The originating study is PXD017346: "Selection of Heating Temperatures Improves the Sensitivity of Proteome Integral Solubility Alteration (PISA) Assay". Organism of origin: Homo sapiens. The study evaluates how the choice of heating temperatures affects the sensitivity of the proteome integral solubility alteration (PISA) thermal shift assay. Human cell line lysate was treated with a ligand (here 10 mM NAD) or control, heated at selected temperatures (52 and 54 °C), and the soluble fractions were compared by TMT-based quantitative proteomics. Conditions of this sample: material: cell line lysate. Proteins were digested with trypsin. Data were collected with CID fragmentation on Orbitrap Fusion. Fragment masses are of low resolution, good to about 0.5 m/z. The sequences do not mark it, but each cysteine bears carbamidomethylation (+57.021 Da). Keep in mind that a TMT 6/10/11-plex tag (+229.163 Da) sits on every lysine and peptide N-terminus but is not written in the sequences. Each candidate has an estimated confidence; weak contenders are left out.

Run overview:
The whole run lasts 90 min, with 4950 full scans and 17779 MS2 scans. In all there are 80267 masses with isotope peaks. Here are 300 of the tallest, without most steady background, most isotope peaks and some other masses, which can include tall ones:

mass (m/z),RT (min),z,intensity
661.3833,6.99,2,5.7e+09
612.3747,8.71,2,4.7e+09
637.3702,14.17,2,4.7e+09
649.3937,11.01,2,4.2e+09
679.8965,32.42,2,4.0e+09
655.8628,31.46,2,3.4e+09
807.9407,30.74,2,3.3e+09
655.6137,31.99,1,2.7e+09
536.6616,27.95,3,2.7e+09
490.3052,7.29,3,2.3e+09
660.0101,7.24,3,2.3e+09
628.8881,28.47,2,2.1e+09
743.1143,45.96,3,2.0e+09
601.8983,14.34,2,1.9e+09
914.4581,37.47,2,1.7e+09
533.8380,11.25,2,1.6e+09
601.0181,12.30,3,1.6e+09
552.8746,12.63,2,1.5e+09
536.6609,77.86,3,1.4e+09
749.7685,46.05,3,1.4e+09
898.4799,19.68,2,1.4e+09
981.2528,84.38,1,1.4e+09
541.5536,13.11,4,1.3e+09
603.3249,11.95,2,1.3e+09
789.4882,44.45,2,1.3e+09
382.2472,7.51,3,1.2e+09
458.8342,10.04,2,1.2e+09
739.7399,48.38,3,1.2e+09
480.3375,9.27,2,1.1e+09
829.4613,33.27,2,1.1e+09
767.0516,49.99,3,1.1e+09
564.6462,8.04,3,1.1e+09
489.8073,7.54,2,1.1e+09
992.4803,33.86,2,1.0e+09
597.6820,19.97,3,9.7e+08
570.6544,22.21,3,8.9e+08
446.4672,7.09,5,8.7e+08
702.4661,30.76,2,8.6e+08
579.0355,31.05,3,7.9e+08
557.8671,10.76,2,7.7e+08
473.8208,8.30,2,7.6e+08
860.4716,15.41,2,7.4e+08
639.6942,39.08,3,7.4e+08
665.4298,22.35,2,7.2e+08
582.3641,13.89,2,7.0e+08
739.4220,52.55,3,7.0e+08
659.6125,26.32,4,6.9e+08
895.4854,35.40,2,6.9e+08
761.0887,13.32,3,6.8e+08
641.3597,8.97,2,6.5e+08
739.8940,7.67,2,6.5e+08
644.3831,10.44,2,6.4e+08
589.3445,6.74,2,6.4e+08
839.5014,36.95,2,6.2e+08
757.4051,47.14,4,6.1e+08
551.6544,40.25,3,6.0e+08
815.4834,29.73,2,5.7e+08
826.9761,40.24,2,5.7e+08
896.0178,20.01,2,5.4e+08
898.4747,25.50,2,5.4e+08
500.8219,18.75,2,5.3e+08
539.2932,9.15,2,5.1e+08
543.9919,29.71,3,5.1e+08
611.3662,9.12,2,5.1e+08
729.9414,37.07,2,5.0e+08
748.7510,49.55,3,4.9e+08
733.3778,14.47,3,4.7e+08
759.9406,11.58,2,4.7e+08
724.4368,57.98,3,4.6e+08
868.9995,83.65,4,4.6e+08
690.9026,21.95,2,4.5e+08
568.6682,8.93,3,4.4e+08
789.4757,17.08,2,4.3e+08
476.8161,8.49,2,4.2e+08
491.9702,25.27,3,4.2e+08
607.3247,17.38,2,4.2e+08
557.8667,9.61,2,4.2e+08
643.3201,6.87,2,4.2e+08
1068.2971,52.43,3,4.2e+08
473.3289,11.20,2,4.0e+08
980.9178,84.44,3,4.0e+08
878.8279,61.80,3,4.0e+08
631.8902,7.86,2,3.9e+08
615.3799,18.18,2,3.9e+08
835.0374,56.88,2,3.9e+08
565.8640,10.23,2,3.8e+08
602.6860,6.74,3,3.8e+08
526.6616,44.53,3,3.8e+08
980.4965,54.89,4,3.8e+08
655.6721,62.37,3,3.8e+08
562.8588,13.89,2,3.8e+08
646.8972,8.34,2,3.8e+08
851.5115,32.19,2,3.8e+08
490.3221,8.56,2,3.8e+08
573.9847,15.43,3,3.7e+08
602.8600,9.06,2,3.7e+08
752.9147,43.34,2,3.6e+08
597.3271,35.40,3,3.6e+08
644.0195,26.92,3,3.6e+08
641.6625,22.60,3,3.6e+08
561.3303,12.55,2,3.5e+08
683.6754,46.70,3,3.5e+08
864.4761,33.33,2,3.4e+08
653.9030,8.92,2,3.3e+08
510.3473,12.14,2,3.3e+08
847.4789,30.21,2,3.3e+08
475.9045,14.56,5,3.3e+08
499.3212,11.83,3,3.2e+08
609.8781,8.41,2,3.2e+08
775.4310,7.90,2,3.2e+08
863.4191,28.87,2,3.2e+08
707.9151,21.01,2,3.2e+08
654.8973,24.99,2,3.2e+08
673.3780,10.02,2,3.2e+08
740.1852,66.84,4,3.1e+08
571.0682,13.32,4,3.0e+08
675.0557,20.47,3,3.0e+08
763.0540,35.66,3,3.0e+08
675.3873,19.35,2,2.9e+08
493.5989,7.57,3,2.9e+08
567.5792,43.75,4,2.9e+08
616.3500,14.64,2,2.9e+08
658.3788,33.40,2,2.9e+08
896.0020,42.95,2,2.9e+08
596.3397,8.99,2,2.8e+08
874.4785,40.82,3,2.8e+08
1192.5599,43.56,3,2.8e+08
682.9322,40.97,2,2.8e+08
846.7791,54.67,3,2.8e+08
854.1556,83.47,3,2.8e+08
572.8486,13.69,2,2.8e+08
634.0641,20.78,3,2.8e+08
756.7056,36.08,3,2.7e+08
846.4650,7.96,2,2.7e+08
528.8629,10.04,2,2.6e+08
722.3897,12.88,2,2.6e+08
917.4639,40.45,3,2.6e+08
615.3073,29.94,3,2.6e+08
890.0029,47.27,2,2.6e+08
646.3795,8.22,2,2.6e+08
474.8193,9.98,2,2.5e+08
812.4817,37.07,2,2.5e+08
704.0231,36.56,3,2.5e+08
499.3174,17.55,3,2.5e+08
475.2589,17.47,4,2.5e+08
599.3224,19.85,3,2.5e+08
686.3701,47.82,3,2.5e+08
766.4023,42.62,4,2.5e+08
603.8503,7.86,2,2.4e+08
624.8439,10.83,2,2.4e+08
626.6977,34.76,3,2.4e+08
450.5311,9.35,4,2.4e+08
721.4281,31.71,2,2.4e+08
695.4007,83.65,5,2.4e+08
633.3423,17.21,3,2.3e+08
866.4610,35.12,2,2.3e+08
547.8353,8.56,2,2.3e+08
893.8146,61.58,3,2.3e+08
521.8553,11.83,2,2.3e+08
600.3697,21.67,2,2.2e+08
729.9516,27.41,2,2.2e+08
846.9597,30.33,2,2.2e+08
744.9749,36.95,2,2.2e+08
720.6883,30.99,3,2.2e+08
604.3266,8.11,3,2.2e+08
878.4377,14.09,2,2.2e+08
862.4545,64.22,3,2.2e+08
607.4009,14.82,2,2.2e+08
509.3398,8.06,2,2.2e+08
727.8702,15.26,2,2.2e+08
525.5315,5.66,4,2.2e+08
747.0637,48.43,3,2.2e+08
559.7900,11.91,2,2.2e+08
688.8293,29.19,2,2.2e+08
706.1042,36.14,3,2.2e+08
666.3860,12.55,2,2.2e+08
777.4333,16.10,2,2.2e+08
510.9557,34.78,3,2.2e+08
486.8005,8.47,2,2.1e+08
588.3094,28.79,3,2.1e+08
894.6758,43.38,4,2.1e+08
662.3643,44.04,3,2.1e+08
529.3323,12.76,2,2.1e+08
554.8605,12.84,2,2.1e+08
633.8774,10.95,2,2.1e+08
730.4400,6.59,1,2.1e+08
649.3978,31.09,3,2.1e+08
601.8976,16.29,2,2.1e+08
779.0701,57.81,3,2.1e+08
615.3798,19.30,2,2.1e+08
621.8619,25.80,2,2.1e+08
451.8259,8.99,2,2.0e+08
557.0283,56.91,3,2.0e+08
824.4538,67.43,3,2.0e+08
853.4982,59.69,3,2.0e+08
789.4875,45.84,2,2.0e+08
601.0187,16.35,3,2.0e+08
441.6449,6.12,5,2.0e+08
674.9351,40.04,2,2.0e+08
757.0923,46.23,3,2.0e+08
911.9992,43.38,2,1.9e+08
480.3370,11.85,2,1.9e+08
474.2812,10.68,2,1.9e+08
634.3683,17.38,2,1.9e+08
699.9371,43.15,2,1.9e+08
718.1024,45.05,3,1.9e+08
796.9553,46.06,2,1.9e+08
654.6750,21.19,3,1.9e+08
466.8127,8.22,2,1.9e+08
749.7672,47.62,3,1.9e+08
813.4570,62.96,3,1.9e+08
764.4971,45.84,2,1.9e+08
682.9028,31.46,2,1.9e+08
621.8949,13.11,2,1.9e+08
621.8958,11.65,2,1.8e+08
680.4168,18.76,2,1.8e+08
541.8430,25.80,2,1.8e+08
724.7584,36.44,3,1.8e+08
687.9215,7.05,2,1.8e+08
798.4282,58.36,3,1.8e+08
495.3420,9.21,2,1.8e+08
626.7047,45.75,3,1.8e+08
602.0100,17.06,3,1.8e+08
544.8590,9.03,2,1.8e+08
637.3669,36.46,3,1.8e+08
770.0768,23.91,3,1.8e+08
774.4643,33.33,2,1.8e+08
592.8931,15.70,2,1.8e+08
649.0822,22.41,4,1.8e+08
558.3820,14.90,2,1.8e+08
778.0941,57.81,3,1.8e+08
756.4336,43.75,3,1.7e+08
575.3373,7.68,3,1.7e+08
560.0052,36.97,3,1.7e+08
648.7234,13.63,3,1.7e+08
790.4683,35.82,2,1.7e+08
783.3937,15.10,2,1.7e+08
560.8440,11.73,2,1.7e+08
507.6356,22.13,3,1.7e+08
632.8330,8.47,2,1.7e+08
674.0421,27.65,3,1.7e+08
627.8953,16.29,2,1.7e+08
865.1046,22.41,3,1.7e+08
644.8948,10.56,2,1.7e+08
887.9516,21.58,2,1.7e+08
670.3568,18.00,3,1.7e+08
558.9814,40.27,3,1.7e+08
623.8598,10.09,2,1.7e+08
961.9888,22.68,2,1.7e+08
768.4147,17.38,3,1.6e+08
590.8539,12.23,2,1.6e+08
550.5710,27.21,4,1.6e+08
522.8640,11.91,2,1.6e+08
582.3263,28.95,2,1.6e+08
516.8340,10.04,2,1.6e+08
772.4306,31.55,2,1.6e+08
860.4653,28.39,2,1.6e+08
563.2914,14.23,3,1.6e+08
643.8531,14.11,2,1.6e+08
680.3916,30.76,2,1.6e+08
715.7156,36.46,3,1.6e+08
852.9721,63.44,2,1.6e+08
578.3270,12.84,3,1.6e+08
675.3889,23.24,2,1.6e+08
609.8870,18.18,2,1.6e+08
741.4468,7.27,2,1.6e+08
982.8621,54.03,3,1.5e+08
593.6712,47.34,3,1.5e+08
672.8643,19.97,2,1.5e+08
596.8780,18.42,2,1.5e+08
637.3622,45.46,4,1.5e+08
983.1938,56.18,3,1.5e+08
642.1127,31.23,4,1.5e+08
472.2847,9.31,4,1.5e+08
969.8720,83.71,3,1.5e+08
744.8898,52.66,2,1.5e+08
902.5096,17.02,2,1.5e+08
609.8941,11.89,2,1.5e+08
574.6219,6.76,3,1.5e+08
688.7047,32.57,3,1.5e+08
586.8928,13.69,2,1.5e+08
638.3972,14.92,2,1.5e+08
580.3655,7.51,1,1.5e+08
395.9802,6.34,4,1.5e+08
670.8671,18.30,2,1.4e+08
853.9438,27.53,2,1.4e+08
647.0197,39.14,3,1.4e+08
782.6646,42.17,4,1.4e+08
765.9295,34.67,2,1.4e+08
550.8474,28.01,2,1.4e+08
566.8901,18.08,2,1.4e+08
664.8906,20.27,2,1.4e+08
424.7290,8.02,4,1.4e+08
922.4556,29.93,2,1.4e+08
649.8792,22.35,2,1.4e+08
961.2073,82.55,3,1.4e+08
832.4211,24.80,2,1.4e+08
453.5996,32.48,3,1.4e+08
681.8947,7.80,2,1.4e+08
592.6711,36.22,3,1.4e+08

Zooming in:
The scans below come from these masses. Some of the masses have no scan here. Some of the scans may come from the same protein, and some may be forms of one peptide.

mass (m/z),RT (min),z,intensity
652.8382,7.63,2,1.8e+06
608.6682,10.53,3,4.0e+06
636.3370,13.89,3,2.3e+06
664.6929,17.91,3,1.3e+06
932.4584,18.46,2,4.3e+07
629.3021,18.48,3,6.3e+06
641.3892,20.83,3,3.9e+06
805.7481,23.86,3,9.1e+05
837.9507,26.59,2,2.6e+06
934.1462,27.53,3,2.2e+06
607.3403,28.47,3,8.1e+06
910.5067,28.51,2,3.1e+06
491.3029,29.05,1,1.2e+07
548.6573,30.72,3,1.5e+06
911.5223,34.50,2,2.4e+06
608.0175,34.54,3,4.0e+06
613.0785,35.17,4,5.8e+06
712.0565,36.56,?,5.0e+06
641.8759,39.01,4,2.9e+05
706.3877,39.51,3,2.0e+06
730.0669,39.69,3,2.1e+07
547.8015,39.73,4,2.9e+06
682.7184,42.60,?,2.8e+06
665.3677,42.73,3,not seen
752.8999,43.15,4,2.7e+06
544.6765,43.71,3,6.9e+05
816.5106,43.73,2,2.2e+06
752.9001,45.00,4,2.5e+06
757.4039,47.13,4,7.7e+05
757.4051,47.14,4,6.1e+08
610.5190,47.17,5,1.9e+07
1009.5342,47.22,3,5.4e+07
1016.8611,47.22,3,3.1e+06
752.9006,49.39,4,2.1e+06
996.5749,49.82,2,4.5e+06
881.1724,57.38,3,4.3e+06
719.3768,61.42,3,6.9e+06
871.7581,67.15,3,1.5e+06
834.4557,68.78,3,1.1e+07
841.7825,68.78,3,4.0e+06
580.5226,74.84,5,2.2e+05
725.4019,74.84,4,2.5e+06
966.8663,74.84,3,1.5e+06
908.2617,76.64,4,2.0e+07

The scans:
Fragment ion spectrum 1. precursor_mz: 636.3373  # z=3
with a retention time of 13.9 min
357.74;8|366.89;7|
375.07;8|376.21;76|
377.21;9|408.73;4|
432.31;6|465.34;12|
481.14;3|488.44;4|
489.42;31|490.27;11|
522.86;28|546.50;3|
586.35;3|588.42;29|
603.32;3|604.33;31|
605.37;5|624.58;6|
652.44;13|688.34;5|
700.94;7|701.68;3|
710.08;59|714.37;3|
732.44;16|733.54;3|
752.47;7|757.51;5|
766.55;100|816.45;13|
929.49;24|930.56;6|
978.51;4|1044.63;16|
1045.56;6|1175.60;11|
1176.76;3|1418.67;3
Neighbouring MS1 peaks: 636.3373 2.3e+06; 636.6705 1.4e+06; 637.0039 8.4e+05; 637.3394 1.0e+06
Assigned peaks: 376.21 [y1], 489.42 [y2], 604.33 [y3], 732.44 [y4], 366.89 [y4²⁺], 432.31 [y5²⁺], 978.51 [y6], 546.50 [y7²⁺], 688.34 [b4], 816.45 [b5], 929.49 [b6], 465.34 [b6²⁺], 1044.63 [b7], 522.86 [b7²⁺], 1175.60 [b8], 588.42 [b8²⁺], 652.44 [b9²⁺], 1418.67 [b10], 710.08 [b10²⁺], 766.55 [b11²⁺], 586.35 [y3-H2O], 714.37 [y4-H2O], 700.94 [b10-H2O²⁺], 757.51 [b11-H2O²⁺], 377.21 [y1 13C], 490.27 [y2 13C], 605.37 [y3 13C], 733.54 [y4 13C], 930.56 [b6 13C], 1045.56 [b7 13C], 1176.76 [b8 13C]
Sequence: QNSEQIDMQDIK 99%

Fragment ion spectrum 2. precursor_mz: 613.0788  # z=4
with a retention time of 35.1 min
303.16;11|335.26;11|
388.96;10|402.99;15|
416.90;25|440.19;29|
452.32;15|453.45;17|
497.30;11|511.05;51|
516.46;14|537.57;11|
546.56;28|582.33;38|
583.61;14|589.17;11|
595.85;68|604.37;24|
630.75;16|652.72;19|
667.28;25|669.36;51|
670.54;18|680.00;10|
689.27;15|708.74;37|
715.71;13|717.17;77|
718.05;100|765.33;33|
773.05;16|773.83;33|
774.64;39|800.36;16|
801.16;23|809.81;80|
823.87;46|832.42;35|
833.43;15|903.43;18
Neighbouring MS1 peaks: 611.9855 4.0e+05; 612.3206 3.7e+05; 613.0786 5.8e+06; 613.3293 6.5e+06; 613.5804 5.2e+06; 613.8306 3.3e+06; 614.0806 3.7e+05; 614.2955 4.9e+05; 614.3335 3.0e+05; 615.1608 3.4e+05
Assigned peaks: 303.16 [y2], 440.19 [y3], 582.33 [y5], 669.36 [y6], 335.26 [y6²⁺], 832.42 [y7], 416.90 [y7²⁺], 903.43 [y8], 452.32 [y8²⁺], 537.57 [y10²⁺], 773.05 [y14²⁺], 823.87 [y15²⁺], 497.30 [b3], 667.28 [b5], 402.99 [b6²⁺], 453.45 [b7²⁺], 511.05 [b8²⁺], 546.56 [b9²⁺], 595.85 [b10²⁺], 717.17 [b12²⁺], 773.83 [b13²⁺], 809.81 [b14²⁺], 680.00 [y12²⁺ or b11-H2O²⁺], 670.54 [y6 13C], 833.43 [y7 13C]
Sequence: GPLLGHTDAVWGLAYSAAHQR 99%

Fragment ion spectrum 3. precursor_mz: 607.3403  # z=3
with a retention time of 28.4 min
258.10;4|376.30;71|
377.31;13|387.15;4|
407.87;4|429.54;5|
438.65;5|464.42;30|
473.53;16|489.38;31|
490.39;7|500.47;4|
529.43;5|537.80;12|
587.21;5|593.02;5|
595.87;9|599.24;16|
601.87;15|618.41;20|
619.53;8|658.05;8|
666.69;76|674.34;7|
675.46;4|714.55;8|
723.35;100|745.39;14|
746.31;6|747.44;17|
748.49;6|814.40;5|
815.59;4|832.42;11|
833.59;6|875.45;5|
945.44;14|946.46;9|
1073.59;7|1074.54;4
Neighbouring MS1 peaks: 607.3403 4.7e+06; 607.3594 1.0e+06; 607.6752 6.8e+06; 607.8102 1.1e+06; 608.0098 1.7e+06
Assigned peaks: 376.30 [y1], 489.38 [y2], 618.41 [y3], 747.44 [y4], 875.45 [y5], 674.34 [b4], 745.39 [b5], 832.42 [b6], 945.44 [b7], 473.53 [b7²⁺], 1073.59 [b8], 601.87 [b9²⁺], 666.69 [b10²⁺], 723.35 [b11²⁺], 529.43 [y7-H2O²⁺], 814.40 [b6-H2O], 407.87 [b6-H2O²⁺], 464.42 [b7-H2O²⁺], 377.31 [y1 13C], 490.39 [y2 13C], 619.53 [y3 13C], 675.46 [b4 13C], 746.31 [b5 13C], 748.49 [y4 13C], 833.59 [b6 13C], 946.46 [b7 13C], 1074.54 [b8 13C]
Sequence: DTDIASLQEELK 99%

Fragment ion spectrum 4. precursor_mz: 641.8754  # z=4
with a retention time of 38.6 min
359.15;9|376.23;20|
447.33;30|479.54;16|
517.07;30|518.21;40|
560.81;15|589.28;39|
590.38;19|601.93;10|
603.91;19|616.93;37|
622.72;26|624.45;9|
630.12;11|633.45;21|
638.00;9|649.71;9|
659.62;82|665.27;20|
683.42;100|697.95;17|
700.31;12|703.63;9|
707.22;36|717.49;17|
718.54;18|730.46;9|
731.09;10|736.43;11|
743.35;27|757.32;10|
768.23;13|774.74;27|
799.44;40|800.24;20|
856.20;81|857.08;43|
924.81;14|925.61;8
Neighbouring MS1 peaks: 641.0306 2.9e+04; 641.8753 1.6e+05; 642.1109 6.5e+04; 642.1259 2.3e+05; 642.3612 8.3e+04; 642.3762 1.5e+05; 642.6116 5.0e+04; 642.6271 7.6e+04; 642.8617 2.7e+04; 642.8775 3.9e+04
Assigned peaks: 376.23 [y1], 447.33 [y2], 518.21 [y3], 589.28 [y4], 717.49 [y5], 718.54 [y11²⁺], 479.54 [y11³⁺], 697.95 [y17³⁺], 700.31 [b4], 630.12 [b9²⁺], 743.35 [b11²⁺], 799.44 [b12²⁺], 856.20 [b13²⁺], 616.93 [b14³⁺], 659.62 [b15³⁺], 359.15 [y5²⁺ or y1-NH3], 590.38 [y4 13C]
Sequence: DELLSARDEILLLHQAAAK 99%

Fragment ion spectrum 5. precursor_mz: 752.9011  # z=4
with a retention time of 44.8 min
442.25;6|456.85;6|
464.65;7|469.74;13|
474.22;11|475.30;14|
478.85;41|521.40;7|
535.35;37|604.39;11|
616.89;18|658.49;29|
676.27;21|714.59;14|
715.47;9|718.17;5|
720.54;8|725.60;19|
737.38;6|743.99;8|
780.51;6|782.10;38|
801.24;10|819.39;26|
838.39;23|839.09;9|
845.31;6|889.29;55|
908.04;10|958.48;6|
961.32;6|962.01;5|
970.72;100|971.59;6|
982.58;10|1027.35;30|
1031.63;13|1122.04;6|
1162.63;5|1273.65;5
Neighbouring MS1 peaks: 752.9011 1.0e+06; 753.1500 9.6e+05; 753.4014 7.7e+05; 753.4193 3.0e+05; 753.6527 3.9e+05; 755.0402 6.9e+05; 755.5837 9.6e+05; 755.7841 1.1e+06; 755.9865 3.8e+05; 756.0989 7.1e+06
Assigned peaks: 475.30 [y2], 604.39 [y3], 982.58 [y6], 725.60 [y10²⁺], 782.10 [y11²⁺], 838.39 [y12²⁺], 889.29 [y13²⁺], 970.72 [y14²⁺], 1027.35 [y15²⁺], 442.25 [b2], 718.17 [b4], 819.39 [b5], 478.85 [b6²⁺], 535.35 [b7²⁺], 616.89 [b8²⁺], 780.51 [b11²⁺], 908.04 [b13²⁺], 714.59 [b16³⁺], 1122.04 [b17²⁺], 801.24 [b5-H2O], 676.27 [y9²⁺ or b15³⁺]
Sequence: D[Dehydrated]DEFTHLYTLIVRPDNTYEVK 40%; DD[Dehydrated]EFTHLYTLIVRPDNTYEVK 40%; DDE[Dehydrated]FTHLYTLIVRPDNTYEVK 5%; DDEFT[Dehydrated]HLYTLIVRPDNTYEVK 5%

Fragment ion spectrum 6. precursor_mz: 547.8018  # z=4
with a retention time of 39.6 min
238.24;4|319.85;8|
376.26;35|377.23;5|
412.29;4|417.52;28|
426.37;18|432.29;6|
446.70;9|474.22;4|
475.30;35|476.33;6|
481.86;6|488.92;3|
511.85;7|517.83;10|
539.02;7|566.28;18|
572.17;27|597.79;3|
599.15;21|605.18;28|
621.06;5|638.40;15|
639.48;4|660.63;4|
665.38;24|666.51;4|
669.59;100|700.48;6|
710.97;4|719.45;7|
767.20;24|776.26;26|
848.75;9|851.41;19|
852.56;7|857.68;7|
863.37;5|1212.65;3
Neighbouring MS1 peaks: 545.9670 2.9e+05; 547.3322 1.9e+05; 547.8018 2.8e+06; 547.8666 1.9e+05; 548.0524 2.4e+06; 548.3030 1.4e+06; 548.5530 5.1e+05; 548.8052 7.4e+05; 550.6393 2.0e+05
Assigned peaks: 376.26 [y1], 475.30 [y2], 238.24 [y2²⁺], 638.40 [y3], 319.85 [y3²⁺], 488.92 [y6²⁺], 621.06 [y8²⁺], 669.59 [y9²⁺], 665.38 [b4], 851.41 [b5], 426.37 [b5²⁺], 1212.65 [b8], 719.45 [b10²⁺], 776.26 [b11²⁺], 857.68 [b12²⁺], 597.79 [b8-H2O²⁺], 377.23 [y1 13C], 476.33 [y2 13C], 639.48 [y3 13C], 666.51 [b4 13C], 852.56 [b5 13C]
Sequence: AYSNWPTYPQLYVK 99%

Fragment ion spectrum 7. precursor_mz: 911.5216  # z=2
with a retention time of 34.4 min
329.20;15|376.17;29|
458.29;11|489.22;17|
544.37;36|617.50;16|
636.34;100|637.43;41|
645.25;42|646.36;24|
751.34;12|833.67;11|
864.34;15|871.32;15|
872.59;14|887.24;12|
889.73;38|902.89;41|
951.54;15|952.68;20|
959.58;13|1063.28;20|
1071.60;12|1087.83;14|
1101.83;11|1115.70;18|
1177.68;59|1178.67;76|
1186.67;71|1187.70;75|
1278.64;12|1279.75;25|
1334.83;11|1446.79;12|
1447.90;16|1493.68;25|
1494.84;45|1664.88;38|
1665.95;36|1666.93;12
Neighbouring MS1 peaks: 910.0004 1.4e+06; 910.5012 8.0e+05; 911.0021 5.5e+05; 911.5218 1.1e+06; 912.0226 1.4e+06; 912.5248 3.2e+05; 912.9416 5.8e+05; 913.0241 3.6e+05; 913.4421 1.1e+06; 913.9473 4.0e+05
Assigned peaks: 376.17 [y1], 489.22 [y2], 636.34 [y3], 751.34 [y4], 864.34 [y5], 951.54 [y6], 1177.68 [y8], 1278.64 [y9], 1493.68 [y11], 329.20 [b1], 544.37 [b3], 645.25 [b4], 871.32 [b6], 1071.60 [b8], 1186.67 [b9], 1446.79 [b11], 902.89 [parent-H2O²⁺], 637.43 [y3 13C]
Sequence: VSQTPESLDFLK 99%

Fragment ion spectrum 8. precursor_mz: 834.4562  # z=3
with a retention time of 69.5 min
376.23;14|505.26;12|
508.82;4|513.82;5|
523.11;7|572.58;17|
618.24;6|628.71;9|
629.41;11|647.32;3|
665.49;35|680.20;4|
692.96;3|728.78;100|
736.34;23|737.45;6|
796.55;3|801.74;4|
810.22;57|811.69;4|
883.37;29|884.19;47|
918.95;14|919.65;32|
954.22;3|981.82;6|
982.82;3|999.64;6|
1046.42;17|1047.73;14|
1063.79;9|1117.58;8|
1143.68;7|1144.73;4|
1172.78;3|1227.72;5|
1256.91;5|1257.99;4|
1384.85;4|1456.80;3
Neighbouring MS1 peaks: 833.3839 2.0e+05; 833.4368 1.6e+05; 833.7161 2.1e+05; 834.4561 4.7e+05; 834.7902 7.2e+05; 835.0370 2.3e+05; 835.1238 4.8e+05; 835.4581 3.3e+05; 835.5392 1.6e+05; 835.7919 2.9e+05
Assigned peaks: 376.23 [y1], 505.26 [y2], 665.49 [y3], 736.34 [y4], 883.37 [y5], 1046.42 [y6], 1117.58 [y7], 680.20 [y9²⁺], 618.24 [b4], 1143.68 [b9], 572.58 [b9²⁺], 1256.91 [b10], 628.71 [b10²⁺], 1384.85 [b11], 692.96 [b11²⁺], 728.78 [b12²⁺], 810.22 [b13²⁺], 918.95 [b15²⁺], 1063.79 [b17²⁺], 647.32 [y3-H2O], 737.45 [y4 13C], 1144.73 [b9 13C], 1257.99 [b10 13C]
Sequence: ALGFPESLVIQAYFACEK 99%

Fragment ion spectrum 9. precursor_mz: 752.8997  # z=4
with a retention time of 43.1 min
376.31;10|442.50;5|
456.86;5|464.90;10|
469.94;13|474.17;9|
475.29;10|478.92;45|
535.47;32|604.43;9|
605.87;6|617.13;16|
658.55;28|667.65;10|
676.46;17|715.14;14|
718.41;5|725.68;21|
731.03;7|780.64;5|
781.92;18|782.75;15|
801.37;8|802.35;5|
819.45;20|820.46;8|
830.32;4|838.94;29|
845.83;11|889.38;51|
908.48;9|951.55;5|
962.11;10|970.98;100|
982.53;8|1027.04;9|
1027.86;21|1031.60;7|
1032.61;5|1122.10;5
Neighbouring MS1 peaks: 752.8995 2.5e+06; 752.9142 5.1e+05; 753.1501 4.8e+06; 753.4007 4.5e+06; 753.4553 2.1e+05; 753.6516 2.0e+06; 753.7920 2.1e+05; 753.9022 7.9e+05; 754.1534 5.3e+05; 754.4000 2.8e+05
Assigned peaks: 376.31 [y1], 475.29 [y2], 604.43 [y3], 982.53 [y6], 725.68 [y10²⁺], 781.92 [y11²⁺], 838.94 [y12²⁺], 889.38 [y13²⁺], 970.98 [y14²⁺], 1027.04 [y15²⁺], 731.03 [y16³⁺], 718.41 [b4], 819.45 [b5], 478.92 [b6²⁺], 535.47 [b7²⁺], 617.13 [b8²⁺], 667.65 [b9²⁺], 780.64 [b11²⁺], 908.48 [b13²⁺], 605.87 [b13³⁺], 845.83 [b19³⁺], 801.37 [b5-H2O], 715.14 [b10-H2O²⁺], 802.35 [b5-H2O 13C], 820.46 [b5 13C]
Sequence: DD[Dehydrated]EFTHLYTLIVRPDNTYEVK 35%; D[Dehydrated]DEFTHLYTLIVRPDNTYEVK 35%; DDE[Dehydrated]FTHLYTLIVRPDNTYEVK 15%; DDEFT[Dehydrated]HLYTLIVRPDNTYEVK 10%

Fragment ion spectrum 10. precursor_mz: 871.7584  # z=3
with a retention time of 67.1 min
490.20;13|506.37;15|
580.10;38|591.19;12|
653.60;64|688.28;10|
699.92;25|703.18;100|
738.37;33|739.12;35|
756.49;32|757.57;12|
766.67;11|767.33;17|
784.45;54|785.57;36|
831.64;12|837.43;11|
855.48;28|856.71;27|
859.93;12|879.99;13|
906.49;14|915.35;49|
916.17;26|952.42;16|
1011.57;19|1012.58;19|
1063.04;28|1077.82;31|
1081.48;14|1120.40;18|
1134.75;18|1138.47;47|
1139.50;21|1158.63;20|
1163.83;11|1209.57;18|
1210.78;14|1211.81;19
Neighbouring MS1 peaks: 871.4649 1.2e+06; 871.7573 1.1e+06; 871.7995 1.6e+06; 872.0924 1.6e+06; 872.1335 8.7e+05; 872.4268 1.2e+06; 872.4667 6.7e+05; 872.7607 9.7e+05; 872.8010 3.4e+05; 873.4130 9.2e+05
Assigned peaks: 490.20 [y4], 591.19 [y5], 837.43 [y7], 952.42 [y8], 1081.48 [y9], 1138.47 [y10], 1209.57 [y11], 915.35 [y16²⁺], 688.28 [b4], 1011.57 [b7], 1158.63 [b8], 653.60 [b9²⁺], 703.18 [b10²⁺], 738.37 [b11²⁺], 831.64 [b13²⁺], 1163.83 [b19²⁺], 879.99 [b14-H2O²⁺], 767.33 [b5-H2O or b12²⁺], 1139.50 [y10 13C]
Sequence: EEEAPLLFFVAGEDDMTDSLR 99%

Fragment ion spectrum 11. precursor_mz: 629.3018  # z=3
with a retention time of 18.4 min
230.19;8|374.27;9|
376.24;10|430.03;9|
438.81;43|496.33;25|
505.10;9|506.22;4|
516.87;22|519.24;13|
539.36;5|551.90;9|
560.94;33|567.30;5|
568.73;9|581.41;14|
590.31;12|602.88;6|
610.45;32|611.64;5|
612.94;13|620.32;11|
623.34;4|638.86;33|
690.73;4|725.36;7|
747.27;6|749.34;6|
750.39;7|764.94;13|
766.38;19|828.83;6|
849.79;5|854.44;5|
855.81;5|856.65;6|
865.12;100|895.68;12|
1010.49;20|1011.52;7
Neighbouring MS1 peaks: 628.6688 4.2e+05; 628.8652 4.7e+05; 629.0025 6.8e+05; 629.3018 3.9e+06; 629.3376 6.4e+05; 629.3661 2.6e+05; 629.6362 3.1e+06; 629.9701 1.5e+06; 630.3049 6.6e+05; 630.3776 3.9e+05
Assigned peaks: 376.24 [y1], 539.36 [y2], 610.45 [y3], 374.27 [y4²⁺], 438.81 [y5²⁺], 496.33 [y6²⁺], 560.94 [y7²⁺], 690.73 [y9²⁺], 766.38 [b4], 895.68 [b5], 1010.49 [b6], 638.86 [b8²⁺], 551.90 [y7-H2O²⁺], 623.34 [parent-H2O³⁺], 611.64 [y3 13C], 1011.52 [b6 13C]
Sequence: YLMEEDEDAYK with a sodium ion in place of a proton (+21.982 Da); the site is not settled 90%

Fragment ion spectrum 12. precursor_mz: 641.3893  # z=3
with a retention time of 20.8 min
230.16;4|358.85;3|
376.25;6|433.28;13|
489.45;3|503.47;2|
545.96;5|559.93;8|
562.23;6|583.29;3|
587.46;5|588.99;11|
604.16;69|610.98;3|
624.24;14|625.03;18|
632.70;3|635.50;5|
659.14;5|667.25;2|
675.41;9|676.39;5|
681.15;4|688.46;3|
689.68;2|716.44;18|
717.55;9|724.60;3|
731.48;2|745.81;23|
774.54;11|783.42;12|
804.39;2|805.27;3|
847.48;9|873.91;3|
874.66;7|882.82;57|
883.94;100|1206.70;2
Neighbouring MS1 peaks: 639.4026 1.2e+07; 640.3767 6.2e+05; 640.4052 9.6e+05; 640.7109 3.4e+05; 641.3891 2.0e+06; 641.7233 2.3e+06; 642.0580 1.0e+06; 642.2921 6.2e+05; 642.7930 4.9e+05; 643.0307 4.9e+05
Assigned peaks: none
Sequence: unknown

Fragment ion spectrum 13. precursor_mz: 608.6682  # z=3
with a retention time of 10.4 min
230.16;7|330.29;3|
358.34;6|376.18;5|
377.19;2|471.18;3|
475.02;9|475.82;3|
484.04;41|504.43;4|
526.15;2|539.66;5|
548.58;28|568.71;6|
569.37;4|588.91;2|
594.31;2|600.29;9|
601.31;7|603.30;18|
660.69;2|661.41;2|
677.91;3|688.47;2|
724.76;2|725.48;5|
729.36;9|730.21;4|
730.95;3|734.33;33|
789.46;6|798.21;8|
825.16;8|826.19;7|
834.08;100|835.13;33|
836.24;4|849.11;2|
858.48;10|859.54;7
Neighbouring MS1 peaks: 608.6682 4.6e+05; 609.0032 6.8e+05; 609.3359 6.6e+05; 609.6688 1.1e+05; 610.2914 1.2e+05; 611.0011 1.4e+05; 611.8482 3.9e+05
Assigned peaks: none
Sequence: unassigned

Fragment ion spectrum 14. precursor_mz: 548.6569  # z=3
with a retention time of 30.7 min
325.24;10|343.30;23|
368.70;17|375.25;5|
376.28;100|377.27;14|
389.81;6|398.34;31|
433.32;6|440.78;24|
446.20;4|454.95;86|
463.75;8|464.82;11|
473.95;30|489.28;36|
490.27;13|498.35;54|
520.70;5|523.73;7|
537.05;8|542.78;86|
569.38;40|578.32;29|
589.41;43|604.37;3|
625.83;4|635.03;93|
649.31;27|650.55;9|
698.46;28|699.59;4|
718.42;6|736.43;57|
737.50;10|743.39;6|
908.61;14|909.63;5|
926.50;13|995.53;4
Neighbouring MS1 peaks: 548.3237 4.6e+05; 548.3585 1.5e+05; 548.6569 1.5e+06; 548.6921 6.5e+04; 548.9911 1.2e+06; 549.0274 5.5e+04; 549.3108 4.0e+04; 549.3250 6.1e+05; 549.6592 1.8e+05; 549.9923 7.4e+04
Assigned peaks: 376.28 [y1], 489.28 [y2], 649.31 [y3], 325.24 [y3²⁺], 736.43 [y4], 368.70 [y4²⁺], 473.95 [y6²⁺], 343.30 [b1], 698.46 [b5], 398.34 [b6²⁺], 908.61 [b7], 454.95 [b7²⁺], 995.53 [b8], 498.35 [b8²⁺], 578.32 [b9²⁺], 635.03 [b10²⁺], 718.42 [y4-H2O], 464.82 [y6-H2O²⁺], 569.38 [b9-H2O²⁺], 625.83 [b10-H2O²⁺], 542.78 [parent-H2O³⁺], 377.27 [y1 13C], 490.27 [y2 13C], 699.59 [b5 13C], 737.50 [y4 13C], 909.63 [b7 13C]
Sequence: ISGPNPLSCLK 99%

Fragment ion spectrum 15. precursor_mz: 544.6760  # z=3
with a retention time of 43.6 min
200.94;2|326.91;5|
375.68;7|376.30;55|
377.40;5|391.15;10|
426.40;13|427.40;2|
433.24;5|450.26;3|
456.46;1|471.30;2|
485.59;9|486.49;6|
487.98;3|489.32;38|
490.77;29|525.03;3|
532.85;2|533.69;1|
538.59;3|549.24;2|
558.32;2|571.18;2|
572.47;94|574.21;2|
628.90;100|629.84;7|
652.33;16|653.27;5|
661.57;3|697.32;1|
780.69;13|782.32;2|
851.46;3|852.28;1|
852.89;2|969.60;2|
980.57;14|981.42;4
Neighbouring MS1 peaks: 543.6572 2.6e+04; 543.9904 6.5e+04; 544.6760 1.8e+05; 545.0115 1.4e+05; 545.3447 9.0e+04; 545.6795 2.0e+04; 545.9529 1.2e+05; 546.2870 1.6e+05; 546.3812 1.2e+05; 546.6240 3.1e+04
Assigned peaks: 376.30 [y1], 489.32 [y2], 652.33 [y3], 326.91 [y3²⁺], 525.03 [y7²⁺], 780.69 [b6], 851.46 [b7], 426.40 [b7²⁺], 980.57 [b8], 490.77 [b8²⁺], 572.47 [b9²⁺], 628.90 [b10²⁺], 471.30 [y2-H2O], 391.15 [b6²⁺ or y4²⁺], 377.40 [y1 13C], 653.27 [y3 13C], 981.42 [b8 13C]
Sequence: LLAGPVAEYLK 99%

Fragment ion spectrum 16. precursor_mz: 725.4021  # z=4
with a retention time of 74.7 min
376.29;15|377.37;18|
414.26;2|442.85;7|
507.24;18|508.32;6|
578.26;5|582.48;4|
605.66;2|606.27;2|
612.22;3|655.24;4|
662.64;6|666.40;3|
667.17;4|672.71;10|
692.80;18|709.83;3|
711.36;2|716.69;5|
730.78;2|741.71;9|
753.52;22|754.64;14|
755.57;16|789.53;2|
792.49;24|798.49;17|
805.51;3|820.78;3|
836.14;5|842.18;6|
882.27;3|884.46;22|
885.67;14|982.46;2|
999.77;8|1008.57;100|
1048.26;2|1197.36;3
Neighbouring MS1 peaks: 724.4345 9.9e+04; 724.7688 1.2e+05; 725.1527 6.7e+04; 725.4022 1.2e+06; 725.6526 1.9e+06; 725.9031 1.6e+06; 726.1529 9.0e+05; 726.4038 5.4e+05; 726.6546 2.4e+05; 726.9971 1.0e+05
Assigned peaks: 376.29 [y1], 507.24 [y2], 578.26 [y3], 805.51 [y5], 414.26 [b2], 582.48 [b4], 753.52 [b6], 377.37 [b6²⁺], 884.46 [b7], 741.71 [b13²⁺], 508.32 [y2 13C], 754.64 [b6 13C]
Sequence: LAPANGMPTGENVISVAELINAMK 90%

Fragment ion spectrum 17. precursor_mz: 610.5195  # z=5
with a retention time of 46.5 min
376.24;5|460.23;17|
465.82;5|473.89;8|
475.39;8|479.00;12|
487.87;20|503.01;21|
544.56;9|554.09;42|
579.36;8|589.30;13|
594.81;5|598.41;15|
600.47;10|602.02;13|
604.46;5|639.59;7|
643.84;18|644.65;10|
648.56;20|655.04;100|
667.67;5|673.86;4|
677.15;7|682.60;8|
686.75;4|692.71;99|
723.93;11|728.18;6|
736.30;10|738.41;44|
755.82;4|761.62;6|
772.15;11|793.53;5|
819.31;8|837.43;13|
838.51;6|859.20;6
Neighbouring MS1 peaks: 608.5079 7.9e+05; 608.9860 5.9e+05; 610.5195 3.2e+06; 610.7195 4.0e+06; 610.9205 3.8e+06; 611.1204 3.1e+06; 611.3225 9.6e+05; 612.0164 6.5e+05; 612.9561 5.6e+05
Assigned peaks: none
Sequence: not identified

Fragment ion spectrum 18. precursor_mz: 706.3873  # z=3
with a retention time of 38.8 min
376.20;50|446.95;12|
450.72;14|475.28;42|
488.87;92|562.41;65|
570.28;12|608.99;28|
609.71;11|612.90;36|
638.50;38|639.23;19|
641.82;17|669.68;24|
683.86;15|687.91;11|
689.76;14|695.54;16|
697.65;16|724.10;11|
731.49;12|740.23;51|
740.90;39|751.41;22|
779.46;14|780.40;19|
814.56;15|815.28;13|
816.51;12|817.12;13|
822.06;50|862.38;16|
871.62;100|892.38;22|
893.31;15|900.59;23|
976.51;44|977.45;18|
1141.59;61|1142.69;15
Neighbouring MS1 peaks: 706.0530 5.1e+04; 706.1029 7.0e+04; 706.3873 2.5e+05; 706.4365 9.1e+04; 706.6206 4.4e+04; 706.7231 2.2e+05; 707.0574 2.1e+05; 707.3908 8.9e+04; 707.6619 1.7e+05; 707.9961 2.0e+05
Against scan 6, the neutral mass is about 71.04 Da lighter. The peaks in common include scan 6's y1, y2, y3, y6²⁺ and y9²⁺. Shifted by that mass, divided by the ion's charge: that scan's b5 to 780.40 (b4 here), b8 to 1141.59 (b7 here), b10²⁺ to 683.86 (b9²⁺ here), b12²⁺ to 822.06 (b11²⁺ here).
Assigned peaks: 376.20 [y1], 475.28 [y2], 638.50 [y3], 751.41 [y4], 976.51 [y6], 488.87 [y6²⁺], 570.28 [y7²⁺], 669.68 [y9²⁺], 780.40 [b4], 1141.59 [b7], 683.86 [b9²⁺], 740.23 [b10²⁺], 822.06 [b11²⁺], 871.62 [b12²⁺], 562.41 [b7-H2O²⁺], 731.49 [b10-H2O²⁺], 977.45 [y6 13C], 1142.69 [b7 13C]
Sequence: YSNWPTYPQLYVK 99%

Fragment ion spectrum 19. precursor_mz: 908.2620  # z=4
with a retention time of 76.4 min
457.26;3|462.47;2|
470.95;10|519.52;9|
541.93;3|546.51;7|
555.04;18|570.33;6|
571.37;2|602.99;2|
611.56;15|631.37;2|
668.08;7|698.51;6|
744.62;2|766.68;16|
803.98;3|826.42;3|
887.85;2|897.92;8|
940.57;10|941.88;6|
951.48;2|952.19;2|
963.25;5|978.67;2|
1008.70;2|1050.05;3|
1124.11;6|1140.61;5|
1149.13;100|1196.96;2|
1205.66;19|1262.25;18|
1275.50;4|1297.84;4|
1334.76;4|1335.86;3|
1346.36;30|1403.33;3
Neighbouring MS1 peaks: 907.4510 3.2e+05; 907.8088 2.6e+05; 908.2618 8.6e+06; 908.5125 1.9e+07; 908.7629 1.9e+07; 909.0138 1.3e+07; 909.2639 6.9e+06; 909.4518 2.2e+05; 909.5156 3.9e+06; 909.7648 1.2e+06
Assigned peaks: 631.37 [y5], 541.93 [y9²⁺], 766.68 [y13²⁺], 1205.66 [y21²⁺], 457.26 [b2], 570.33 [b3], 698.51 [b4], 826.42 [b5], 940.57 [b6], 470.95 [b6²⁺], 519.52 [b7²⁺], 555.04 [b8²⁺], 611.56 [b9²⁺], 1334.76 [b10], 571.37 [b3 13C], 1335.86 [b10 13C]
Sequence: QVIQQNPALLPALLQQLGQENPQLLQQISR + a sodium ion in place of a proton (+21.982 Da) (site open) 40%

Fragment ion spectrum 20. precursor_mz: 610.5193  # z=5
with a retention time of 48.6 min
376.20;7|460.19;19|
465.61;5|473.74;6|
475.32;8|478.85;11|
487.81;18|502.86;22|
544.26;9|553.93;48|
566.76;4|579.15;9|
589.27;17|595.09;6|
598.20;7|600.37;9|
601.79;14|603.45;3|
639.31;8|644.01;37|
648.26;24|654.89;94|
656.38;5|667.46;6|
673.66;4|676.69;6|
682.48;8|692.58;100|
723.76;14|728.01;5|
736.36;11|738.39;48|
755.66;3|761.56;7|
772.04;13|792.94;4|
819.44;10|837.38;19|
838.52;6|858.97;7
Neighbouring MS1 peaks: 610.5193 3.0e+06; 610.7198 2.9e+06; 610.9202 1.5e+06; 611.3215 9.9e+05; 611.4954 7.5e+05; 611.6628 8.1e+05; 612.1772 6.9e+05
Assigned peaks: 376.20 [y1], 475.32 [y2], 502.86 [y6²⁺], 792.94 [y11²⁺], 654.89 [y14³⁺], 692.58 [y15³⁺], 738.39 [y16³⁺], 772.04 [y17³⁺], 460.19 [b2], 589.27 [b3], 837.38 [b5], 487.81 [b6²⁺], 544.26 [b7²⁺], 644.01 [b14³⁺], 682.48 [b15³⁺], 819.44 [b5-H2O], 736.36 [b4 or y10²⁺], 838.52 [b5 13C]
Sequence: DDEFTHLYTLIVRPDNTYEVK with a sodium ion in place of a proton (+21.982 Da); the site is not settled 90%

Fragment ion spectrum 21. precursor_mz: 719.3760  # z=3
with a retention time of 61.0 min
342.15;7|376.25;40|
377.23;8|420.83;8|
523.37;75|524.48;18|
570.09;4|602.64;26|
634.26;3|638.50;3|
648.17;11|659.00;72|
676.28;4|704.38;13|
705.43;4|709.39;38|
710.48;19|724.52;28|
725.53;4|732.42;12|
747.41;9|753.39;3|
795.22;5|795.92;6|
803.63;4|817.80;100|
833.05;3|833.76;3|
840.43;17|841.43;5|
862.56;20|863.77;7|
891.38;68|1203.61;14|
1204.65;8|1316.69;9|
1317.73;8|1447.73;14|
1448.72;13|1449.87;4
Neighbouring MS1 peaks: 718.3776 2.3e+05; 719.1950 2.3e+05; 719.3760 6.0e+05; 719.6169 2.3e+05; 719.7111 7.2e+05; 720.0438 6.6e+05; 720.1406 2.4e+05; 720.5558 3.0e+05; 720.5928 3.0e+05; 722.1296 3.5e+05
Assigned peaks: 376.25 [y1], 523.37 [y2], 709.39 [y3], 840.43 [y4], 420.83 [y4²⁺], 648.17 [y8²⁺], 676.28 [b4], 747.41 [b5], 862.56 [b6], 1203.61 [b9], 602.64 [b9²⁺], 1316.69 [b10], 659.00 [b10²⁺], 1447.73 [b11], 724.52 [b11²⁺], 817.80 [b12²⁺], 891.38 [b13²⁺], 377.23 [y1 13C], 524.48 [y2 13C], 710.48 [y3 13C], 841.43 [y4 13C], 1204.65 [b9 13C], 1317.73 [b10 13C], 1448.72 [b11 13C]
Sequence: EFGIADPDEIMWFK 99%

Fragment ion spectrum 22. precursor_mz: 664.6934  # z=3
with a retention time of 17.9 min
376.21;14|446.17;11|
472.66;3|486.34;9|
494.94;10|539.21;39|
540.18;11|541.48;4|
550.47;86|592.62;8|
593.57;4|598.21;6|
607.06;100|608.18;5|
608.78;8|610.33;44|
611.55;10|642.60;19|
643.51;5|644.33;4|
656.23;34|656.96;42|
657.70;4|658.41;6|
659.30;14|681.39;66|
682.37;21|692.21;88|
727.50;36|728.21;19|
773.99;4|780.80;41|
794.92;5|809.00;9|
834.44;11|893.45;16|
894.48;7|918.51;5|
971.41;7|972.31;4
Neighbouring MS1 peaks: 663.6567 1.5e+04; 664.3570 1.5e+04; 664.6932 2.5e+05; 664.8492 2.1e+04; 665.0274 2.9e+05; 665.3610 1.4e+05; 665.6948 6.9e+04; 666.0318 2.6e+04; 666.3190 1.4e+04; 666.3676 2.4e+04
Assigned peaks: 376.21 [y1], 539.21 [y2], 610.33 [y3], 681.39 [y4], 893.45 [y6], 773.99 [y11²⁺], 446.17 [b2], 834.44 [b5], 971.41 [b6], 486.34 [b6²⁺], 550.47 [b7²⁺], 607.06 [b8²⁺], 656.23 [b9²⁺], 692.21 [b10²⁺], 727.50 [b11²⁺], 809.00 [b12²⁺], 540.18 [y2 13C], 682.37 [y4 13C], 894.48 [y6 13C], 972.31 [b6 13C]
Sequence: TN[Deamidated]EQMHQLVAAYK 95%

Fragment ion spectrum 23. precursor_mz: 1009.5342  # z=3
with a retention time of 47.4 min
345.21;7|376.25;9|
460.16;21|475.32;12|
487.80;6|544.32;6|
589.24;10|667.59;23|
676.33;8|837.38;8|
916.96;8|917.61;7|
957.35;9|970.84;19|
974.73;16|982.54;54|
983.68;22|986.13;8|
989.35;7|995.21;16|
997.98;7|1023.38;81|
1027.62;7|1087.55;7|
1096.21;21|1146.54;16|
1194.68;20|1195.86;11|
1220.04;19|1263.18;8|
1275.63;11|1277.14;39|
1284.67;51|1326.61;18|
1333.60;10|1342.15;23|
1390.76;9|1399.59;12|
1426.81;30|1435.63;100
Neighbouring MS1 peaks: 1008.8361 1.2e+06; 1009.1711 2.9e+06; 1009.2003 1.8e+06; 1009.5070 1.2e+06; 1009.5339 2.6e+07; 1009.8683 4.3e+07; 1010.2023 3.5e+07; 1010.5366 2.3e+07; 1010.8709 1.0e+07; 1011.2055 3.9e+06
Compared with scan 20, this peptide measures about 21.98 Da lighter. The peaks in common include that scan's b2, b3, b5, b6²⁺, b7²⁺, y1 and y2.
Assigned peaks: 376.25 [y1], 475.32 [y2], 982.54 [y6], 1194.68 [y8], 970.84 [y14²⁺], 1146.54 [y17²⁺], 1220.04 [y18²⁺], 1284.67 [y19²⁺], 1342.15 [y20²⁺], 345.21 [b1], 460.16 [b2], 589.24 [b3], 837.38 [b5], 487.80 [b6²⁺], 1087.55 [b7], 544.32 [b7²⁺], 916.96 [b13²⁺], 1023.38 [b15²⁺], 1326.61 [b20²⁺], 957.35 [b6-NH3 or b14-NH3²⁺], 1275.63 [y19-NH3²⁺ or y19-H2O²⁺], 1333.60 [b9-H2O or y9-NH3], 983.68 [y6 13C], 1195.86 [y8 13C]
Sequence: DDEFTHLYTLIVRPDNTYEVK 99%

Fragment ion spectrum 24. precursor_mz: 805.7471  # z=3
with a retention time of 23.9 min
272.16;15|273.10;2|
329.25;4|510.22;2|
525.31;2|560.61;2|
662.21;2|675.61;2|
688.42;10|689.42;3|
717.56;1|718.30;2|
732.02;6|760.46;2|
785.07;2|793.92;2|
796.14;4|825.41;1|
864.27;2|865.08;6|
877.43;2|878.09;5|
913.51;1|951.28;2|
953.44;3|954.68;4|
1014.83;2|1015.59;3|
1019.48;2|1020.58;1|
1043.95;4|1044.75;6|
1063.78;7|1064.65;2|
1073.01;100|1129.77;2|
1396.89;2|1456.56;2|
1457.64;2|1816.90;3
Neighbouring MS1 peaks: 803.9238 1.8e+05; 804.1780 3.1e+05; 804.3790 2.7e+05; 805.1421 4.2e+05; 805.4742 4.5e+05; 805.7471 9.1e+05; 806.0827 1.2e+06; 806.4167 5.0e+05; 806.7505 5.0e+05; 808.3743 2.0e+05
Assigned peaks: 272.16 [y2], 825.41 [y6], 953.44 [y7], 864.27 [y14²⁺], 1043.95 [y17²⁺], 329.25 [b1], 525.31 [b3], 688.42 [b4], 510.22 [b7²⁺], 675.61 [b10²⁺], 732.02 [b11²⁺], 796.14 [b12²⁺], 877.43 [b13²⁺], 951.28 [b14²⁺], 1073.01 [b16²⁺], 689.42 [b4 13C]
Sequence: VPVYPPHSENIQYFQDPR 99%

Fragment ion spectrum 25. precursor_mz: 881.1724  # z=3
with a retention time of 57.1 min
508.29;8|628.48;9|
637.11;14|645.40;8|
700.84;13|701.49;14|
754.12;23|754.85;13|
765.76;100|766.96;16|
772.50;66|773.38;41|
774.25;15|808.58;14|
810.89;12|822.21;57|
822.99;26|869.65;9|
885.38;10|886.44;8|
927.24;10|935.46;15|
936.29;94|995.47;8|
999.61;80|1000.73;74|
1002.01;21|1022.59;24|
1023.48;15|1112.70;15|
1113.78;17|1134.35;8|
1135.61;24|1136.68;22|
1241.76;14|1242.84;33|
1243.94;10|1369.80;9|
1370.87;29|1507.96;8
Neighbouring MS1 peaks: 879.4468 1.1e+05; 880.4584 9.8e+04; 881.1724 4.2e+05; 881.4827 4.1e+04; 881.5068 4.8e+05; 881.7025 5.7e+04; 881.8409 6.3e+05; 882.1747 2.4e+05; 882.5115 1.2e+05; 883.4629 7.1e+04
Assigned peaks: 999.61 [y9], 1112.70 [y10], 1241.76 [y11], 1369.80 [y12], 754.12 [y13²⁺], 810.89 [y14²⁺], 935.46 [y16²⁺], 772.50 [b4], 885.38 [b5], 1022.59 [b6], 1135.61 [b7], 637.11 [b8²⁺], 700.84 [b9²⁺], 765.76 [b10²⁺], 822.21 [b11²⁺], 773.38 [b4 13C], 1023.48 [b6 13C]
Sequence: QWLDLHLHQEIPTSLLILSR 90%

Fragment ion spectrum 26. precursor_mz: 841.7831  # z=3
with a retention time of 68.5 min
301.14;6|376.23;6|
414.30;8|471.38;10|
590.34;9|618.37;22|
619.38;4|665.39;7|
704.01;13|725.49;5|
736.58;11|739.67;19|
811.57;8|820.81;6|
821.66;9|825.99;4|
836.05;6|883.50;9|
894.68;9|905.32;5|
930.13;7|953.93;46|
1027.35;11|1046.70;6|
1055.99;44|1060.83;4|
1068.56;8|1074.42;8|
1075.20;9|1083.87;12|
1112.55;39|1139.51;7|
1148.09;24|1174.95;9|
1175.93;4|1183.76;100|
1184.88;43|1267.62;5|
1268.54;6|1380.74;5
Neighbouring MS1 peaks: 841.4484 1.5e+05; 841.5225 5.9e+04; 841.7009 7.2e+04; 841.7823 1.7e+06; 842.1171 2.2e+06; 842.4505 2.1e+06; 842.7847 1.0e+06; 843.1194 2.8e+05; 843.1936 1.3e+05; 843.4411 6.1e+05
Assigned peaks: none
Sequence: no confident match

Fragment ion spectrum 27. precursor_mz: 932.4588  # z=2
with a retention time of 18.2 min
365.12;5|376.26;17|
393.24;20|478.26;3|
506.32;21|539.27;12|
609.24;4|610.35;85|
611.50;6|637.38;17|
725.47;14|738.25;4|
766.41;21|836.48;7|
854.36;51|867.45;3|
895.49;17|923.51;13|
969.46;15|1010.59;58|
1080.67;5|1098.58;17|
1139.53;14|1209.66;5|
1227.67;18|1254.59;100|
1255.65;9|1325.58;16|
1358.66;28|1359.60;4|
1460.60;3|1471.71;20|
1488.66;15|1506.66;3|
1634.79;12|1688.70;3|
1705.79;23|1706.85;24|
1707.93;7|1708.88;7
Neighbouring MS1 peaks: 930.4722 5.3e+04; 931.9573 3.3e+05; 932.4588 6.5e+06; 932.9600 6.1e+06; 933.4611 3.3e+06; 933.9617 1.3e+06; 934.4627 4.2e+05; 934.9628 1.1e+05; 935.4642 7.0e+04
Against scan 11, the neutral mass is about 21.98 Da lighter. Shared peaks include scan 11's b4, b5, b6, y1, y2 and y3.
Assigned peaks: 376.26 [y1], 539.27 [y2], 610.35 [y3], 725.47 [y4], 854.36 [y5], 969.46 [y6], 1098.58 [y7], 1227.67 [y8], 1358.66 [y9], 1471.71 [y10], 393.24 [b1], 506.32 [b2], 637.38 [b3], 766.41 [b4], 895.49 [b5], 1010.59 [b6], 1139.53 [b7], 1254.59 [b8], 1325.58 [b9], 1488.66 [b10], 836.48 [y5-H2O], 1080.67 [y7-H2O], 1209.66 [y8-H2O], 365.12 [a1], 478.26 [a2], 609.24 [a3], 867.45 [a5], 1460.60 [a10], 923.51 [parent-H2O²⁺], 611.50 [y3 13C], 1255.65 [b8 13C], 1359.60 [y9 13C]
Sequence: YLMEEDEDAYK 99%

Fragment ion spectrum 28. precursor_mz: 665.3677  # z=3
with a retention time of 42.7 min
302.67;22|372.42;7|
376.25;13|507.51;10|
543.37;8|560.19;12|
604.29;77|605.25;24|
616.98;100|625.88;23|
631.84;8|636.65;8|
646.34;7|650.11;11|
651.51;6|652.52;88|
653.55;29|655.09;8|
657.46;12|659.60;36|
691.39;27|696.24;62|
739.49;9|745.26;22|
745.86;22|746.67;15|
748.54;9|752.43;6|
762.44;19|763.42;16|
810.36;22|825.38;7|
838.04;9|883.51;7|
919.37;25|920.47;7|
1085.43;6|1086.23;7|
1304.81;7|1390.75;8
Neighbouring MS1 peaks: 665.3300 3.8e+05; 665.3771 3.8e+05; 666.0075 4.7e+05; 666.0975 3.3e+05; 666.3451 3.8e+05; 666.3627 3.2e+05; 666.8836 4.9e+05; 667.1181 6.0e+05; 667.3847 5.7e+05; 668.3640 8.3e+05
Assigned peaks: 376.25 [y1], 507.51 [y2], 604.29 [y3], 302.67 [y3²⁺], 691.39 [y4], 762.44 [y5], 1085.43 [b8], 616.98 [b9²⁺], 652.52 [b10²⁺], 1390.75 [b11], 696.24 [b11²⁺], 810.36 [b13²⁺], 646.34 [a4], 745.26 [b5 or y5-NH3], 659.60 [parent-H2O³⁺], 605.25 [y3 13C]
Sequence: ISMLAPDQFASPMK 99%

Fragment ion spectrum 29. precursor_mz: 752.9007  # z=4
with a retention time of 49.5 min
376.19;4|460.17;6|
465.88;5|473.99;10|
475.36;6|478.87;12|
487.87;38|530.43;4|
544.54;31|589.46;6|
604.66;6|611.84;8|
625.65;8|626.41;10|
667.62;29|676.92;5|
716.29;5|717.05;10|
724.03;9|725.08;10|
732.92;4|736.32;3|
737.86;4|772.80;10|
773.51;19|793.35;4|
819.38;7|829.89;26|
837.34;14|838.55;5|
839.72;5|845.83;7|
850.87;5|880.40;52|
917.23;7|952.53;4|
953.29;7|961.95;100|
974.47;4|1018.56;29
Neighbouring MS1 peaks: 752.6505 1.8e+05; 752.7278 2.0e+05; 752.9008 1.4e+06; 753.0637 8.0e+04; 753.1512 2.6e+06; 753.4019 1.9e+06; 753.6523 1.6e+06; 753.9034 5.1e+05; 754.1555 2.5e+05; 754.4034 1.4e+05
Assigned peaks: 475.36 [y2], 604.66 [y3], 880.40 [y13²⁺], 961.95 [y14²⁺], 1018.56 [y15²⁺], 725.08 [y16³⁺], 460.17 [b2], 589.46 [b3], 736.32 [b4], 837.34 [b5], 974.47 [b6], 487.87 [b6²⁺], 544.54 [b7²⁺], 667.62 [b9²⁺], 724.03 [b10²⁺], 819.38 [b5-H2O], 829.89 [b12²⁺ or y12-H2O²⁺]
Sequence: DDEFTHLYT[Dehydrated]LIVRPDNTYEVK 45%; DDEFTHLYTLIVRPDNT[Dehydrated]YEVK 25%; DDEFTHLYTLIVRPD[Dehydrated]NTYEVK 10%

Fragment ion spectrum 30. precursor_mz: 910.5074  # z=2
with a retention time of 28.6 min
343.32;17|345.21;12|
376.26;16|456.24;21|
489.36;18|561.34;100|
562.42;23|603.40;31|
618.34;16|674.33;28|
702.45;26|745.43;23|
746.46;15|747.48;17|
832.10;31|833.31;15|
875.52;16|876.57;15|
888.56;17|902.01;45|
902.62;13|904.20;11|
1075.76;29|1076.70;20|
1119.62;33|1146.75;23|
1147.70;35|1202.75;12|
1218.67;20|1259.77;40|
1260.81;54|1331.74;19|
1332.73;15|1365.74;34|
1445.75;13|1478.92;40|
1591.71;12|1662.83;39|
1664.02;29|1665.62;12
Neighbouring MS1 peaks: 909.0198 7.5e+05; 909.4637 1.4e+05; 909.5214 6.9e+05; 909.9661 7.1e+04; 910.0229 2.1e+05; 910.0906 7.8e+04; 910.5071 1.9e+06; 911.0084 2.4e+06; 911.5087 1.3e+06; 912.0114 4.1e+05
The same neutral mass as scan 3, in a different charge state and at about the same time. Recurring here: that scan's b4, b5, y1, y2, y3, y4 and y5.
Assigned peaks: 376.26 [y1], 489.36 [y2], 618.34 [y3], 747.48 [y4], 875.52 [y5], 1075.76 [y7], 1146.75 [y8], 1259.77 [y9], 345.21 [b1], 561.34 [b3], 674.33 [b4], 745.43 [b5], 1202.75 [b9], 1331.74 [b10], 562.42 [b3 13C], 1076.70 [y7 13C], 1332.73 [b10 13C]
Sequence: DTDIASLQEELK 99%

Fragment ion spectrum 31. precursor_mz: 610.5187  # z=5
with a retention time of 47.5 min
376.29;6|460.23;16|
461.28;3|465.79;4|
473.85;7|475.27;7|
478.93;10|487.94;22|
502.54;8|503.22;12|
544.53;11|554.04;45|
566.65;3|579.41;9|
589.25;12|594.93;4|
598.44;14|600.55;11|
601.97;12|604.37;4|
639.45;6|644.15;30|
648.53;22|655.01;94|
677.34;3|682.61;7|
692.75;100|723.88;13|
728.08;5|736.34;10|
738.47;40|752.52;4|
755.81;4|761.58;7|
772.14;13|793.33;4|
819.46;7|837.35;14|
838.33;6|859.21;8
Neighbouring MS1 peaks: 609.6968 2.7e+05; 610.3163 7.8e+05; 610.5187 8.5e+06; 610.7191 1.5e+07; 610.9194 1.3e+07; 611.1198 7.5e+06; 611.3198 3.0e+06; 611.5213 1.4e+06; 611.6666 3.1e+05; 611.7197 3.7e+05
Assigned peaks: none
Sequence: unidentified

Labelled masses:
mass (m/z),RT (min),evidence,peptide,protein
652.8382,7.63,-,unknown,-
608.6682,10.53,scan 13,unknown,-
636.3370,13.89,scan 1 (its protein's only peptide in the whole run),QNSEQIDMQDIK,ARID2 (rests on one peptide)
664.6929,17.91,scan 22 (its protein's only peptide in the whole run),TN[Deamidated]EQMHQLVAAYK,ANXA6 (rests on one peptide)
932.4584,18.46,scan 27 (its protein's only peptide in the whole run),YLMEEDEDAYK,RPL5 (rests on one peptide)
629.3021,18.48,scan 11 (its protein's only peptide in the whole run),YLMEEDEDAYK with a sodium ion in place of a proton (+21.982 Da); the site is not settled,RPL5 (rests on one peptide)
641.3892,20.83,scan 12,unknown,-
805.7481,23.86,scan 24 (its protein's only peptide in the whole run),VPVYPPHSENIQYFQDPR,RC3H2 (rests on one peptide)
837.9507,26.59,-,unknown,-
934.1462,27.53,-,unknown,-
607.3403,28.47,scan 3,DTDIASLQEELK,SLMAP
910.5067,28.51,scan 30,DTDIASLQEELK,SLMAP
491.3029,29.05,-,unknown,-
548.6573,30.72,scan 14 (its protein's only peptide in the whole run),ISGPNPLSCLK,UTP23 (rests on one peptide)
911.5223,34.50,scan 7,VSQTPESLDFLK,MYO1E
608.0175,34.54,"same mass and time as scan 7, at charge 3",VSQTPESLDFLK,MYO1E
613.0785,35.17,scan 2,GPLLGHTDAVWGLAYSAAHQR,STRN
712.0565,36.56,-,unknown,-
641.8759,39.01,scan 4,DELLSARDEILLLHQAAAK,SLMAP
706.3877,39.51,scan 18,YSNWPTYPQLYVK,GLRX3
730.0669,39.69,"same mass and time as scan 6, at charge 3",AYSNWPTYPQLYVK,GLRX3
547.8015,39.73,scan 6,AYSNWPTYPQLYVK,GLRX3
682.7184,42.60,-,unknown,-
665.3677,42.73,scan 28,ISMLAPDQFASPMK,PDS5A
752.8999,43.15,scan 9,DD[Dehydrated]EFTHLYTLIVRPDNTYEVK (site uncertain),CALR
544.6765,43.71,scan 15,LLAGPVAEYLK,CAP1
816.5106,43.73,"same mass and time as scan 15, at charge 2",LLAGPVAEYLK,CAP1
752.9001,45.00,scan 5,D[Dehydrated]DEFTHLYTLIVRPDNTYEVK (site uncertain),CALR
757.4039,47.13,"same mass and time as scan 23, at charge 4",DDEFTHLYTLIVRPDNTYEVK,CALR
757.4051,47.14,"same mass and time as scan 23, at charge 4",DDEFTHLYTLIVRPDNTYEVK,CALR
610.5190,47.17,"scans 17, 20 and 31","DDEFTHLYTLIVRPDNTYEVK plus a sodium ion in place of a proton (+21.982 Da), site not determined",CALR
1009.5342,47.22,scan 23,DDEFTHLYTLIVRPDNTYEVK,CALR
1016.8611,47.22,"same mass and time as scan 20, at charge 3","DDEFTHLYTLIVRPDNTYEVK, carrying a sodium ion in place of a proton (+21.982 Da) at an undetermined site",CALR
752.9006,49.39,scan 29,DDEFTHLYT[Dehydrated]LIVRPDNTYEVK (site uncertain),CALR
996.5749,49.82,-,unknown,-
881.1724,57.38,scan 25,QWLDLHLHQEIPTSLLILSR,LETM1
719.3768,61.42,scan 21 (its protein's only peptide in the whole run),EFGIADPDEIMWFK,ACOX1 (rests on one peptide)
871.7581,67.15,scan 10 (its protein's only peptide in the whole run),EEEAPLLFFVAGEDDMTDSLR,NXN (rests on one peptide)
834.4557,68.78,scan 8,ALGFPESLVIQAYFACEK,RAD23A
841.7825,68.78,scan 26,unknown,-
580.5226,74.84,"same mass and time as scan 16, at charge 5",LAPANGMPTGENVISVAELINAMK,LETM1
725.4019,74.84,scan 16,LAPANGMPTGENVISVAELINAMK,LETM1
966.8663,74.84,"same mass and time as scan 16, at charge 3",LAPANGMPTGENVISVAELINAMK,LETM1
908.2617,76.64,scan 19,"QVIQQNPALLPALLQQLGQENPQLLQQISR, carrying a sodium ion in place of a proton (+21.982 Da) at an undetermined site (only a guess)","RAD23A, if the peptide is right"

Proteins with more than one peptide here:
- Scans 3, 4 and 30: 2 peptides of Sarcolemmal membrane-associated protein (SLMAP, Q14BN4). These scans cover residues 575-593 and 599-610 of its 828 residues.
- Scans 6 and 18: 2 peptides of Glutaredoxin-3 (GLRX3, O76003). These scans cover residues 295-308 of its 335 residues.
- Scans 16 and 25: 2 peptides of Mitochondrial proton/calcium exchanger protein (LETM1, O95202). These scans cover residues 400-419 and 635-658 of its 739 residues.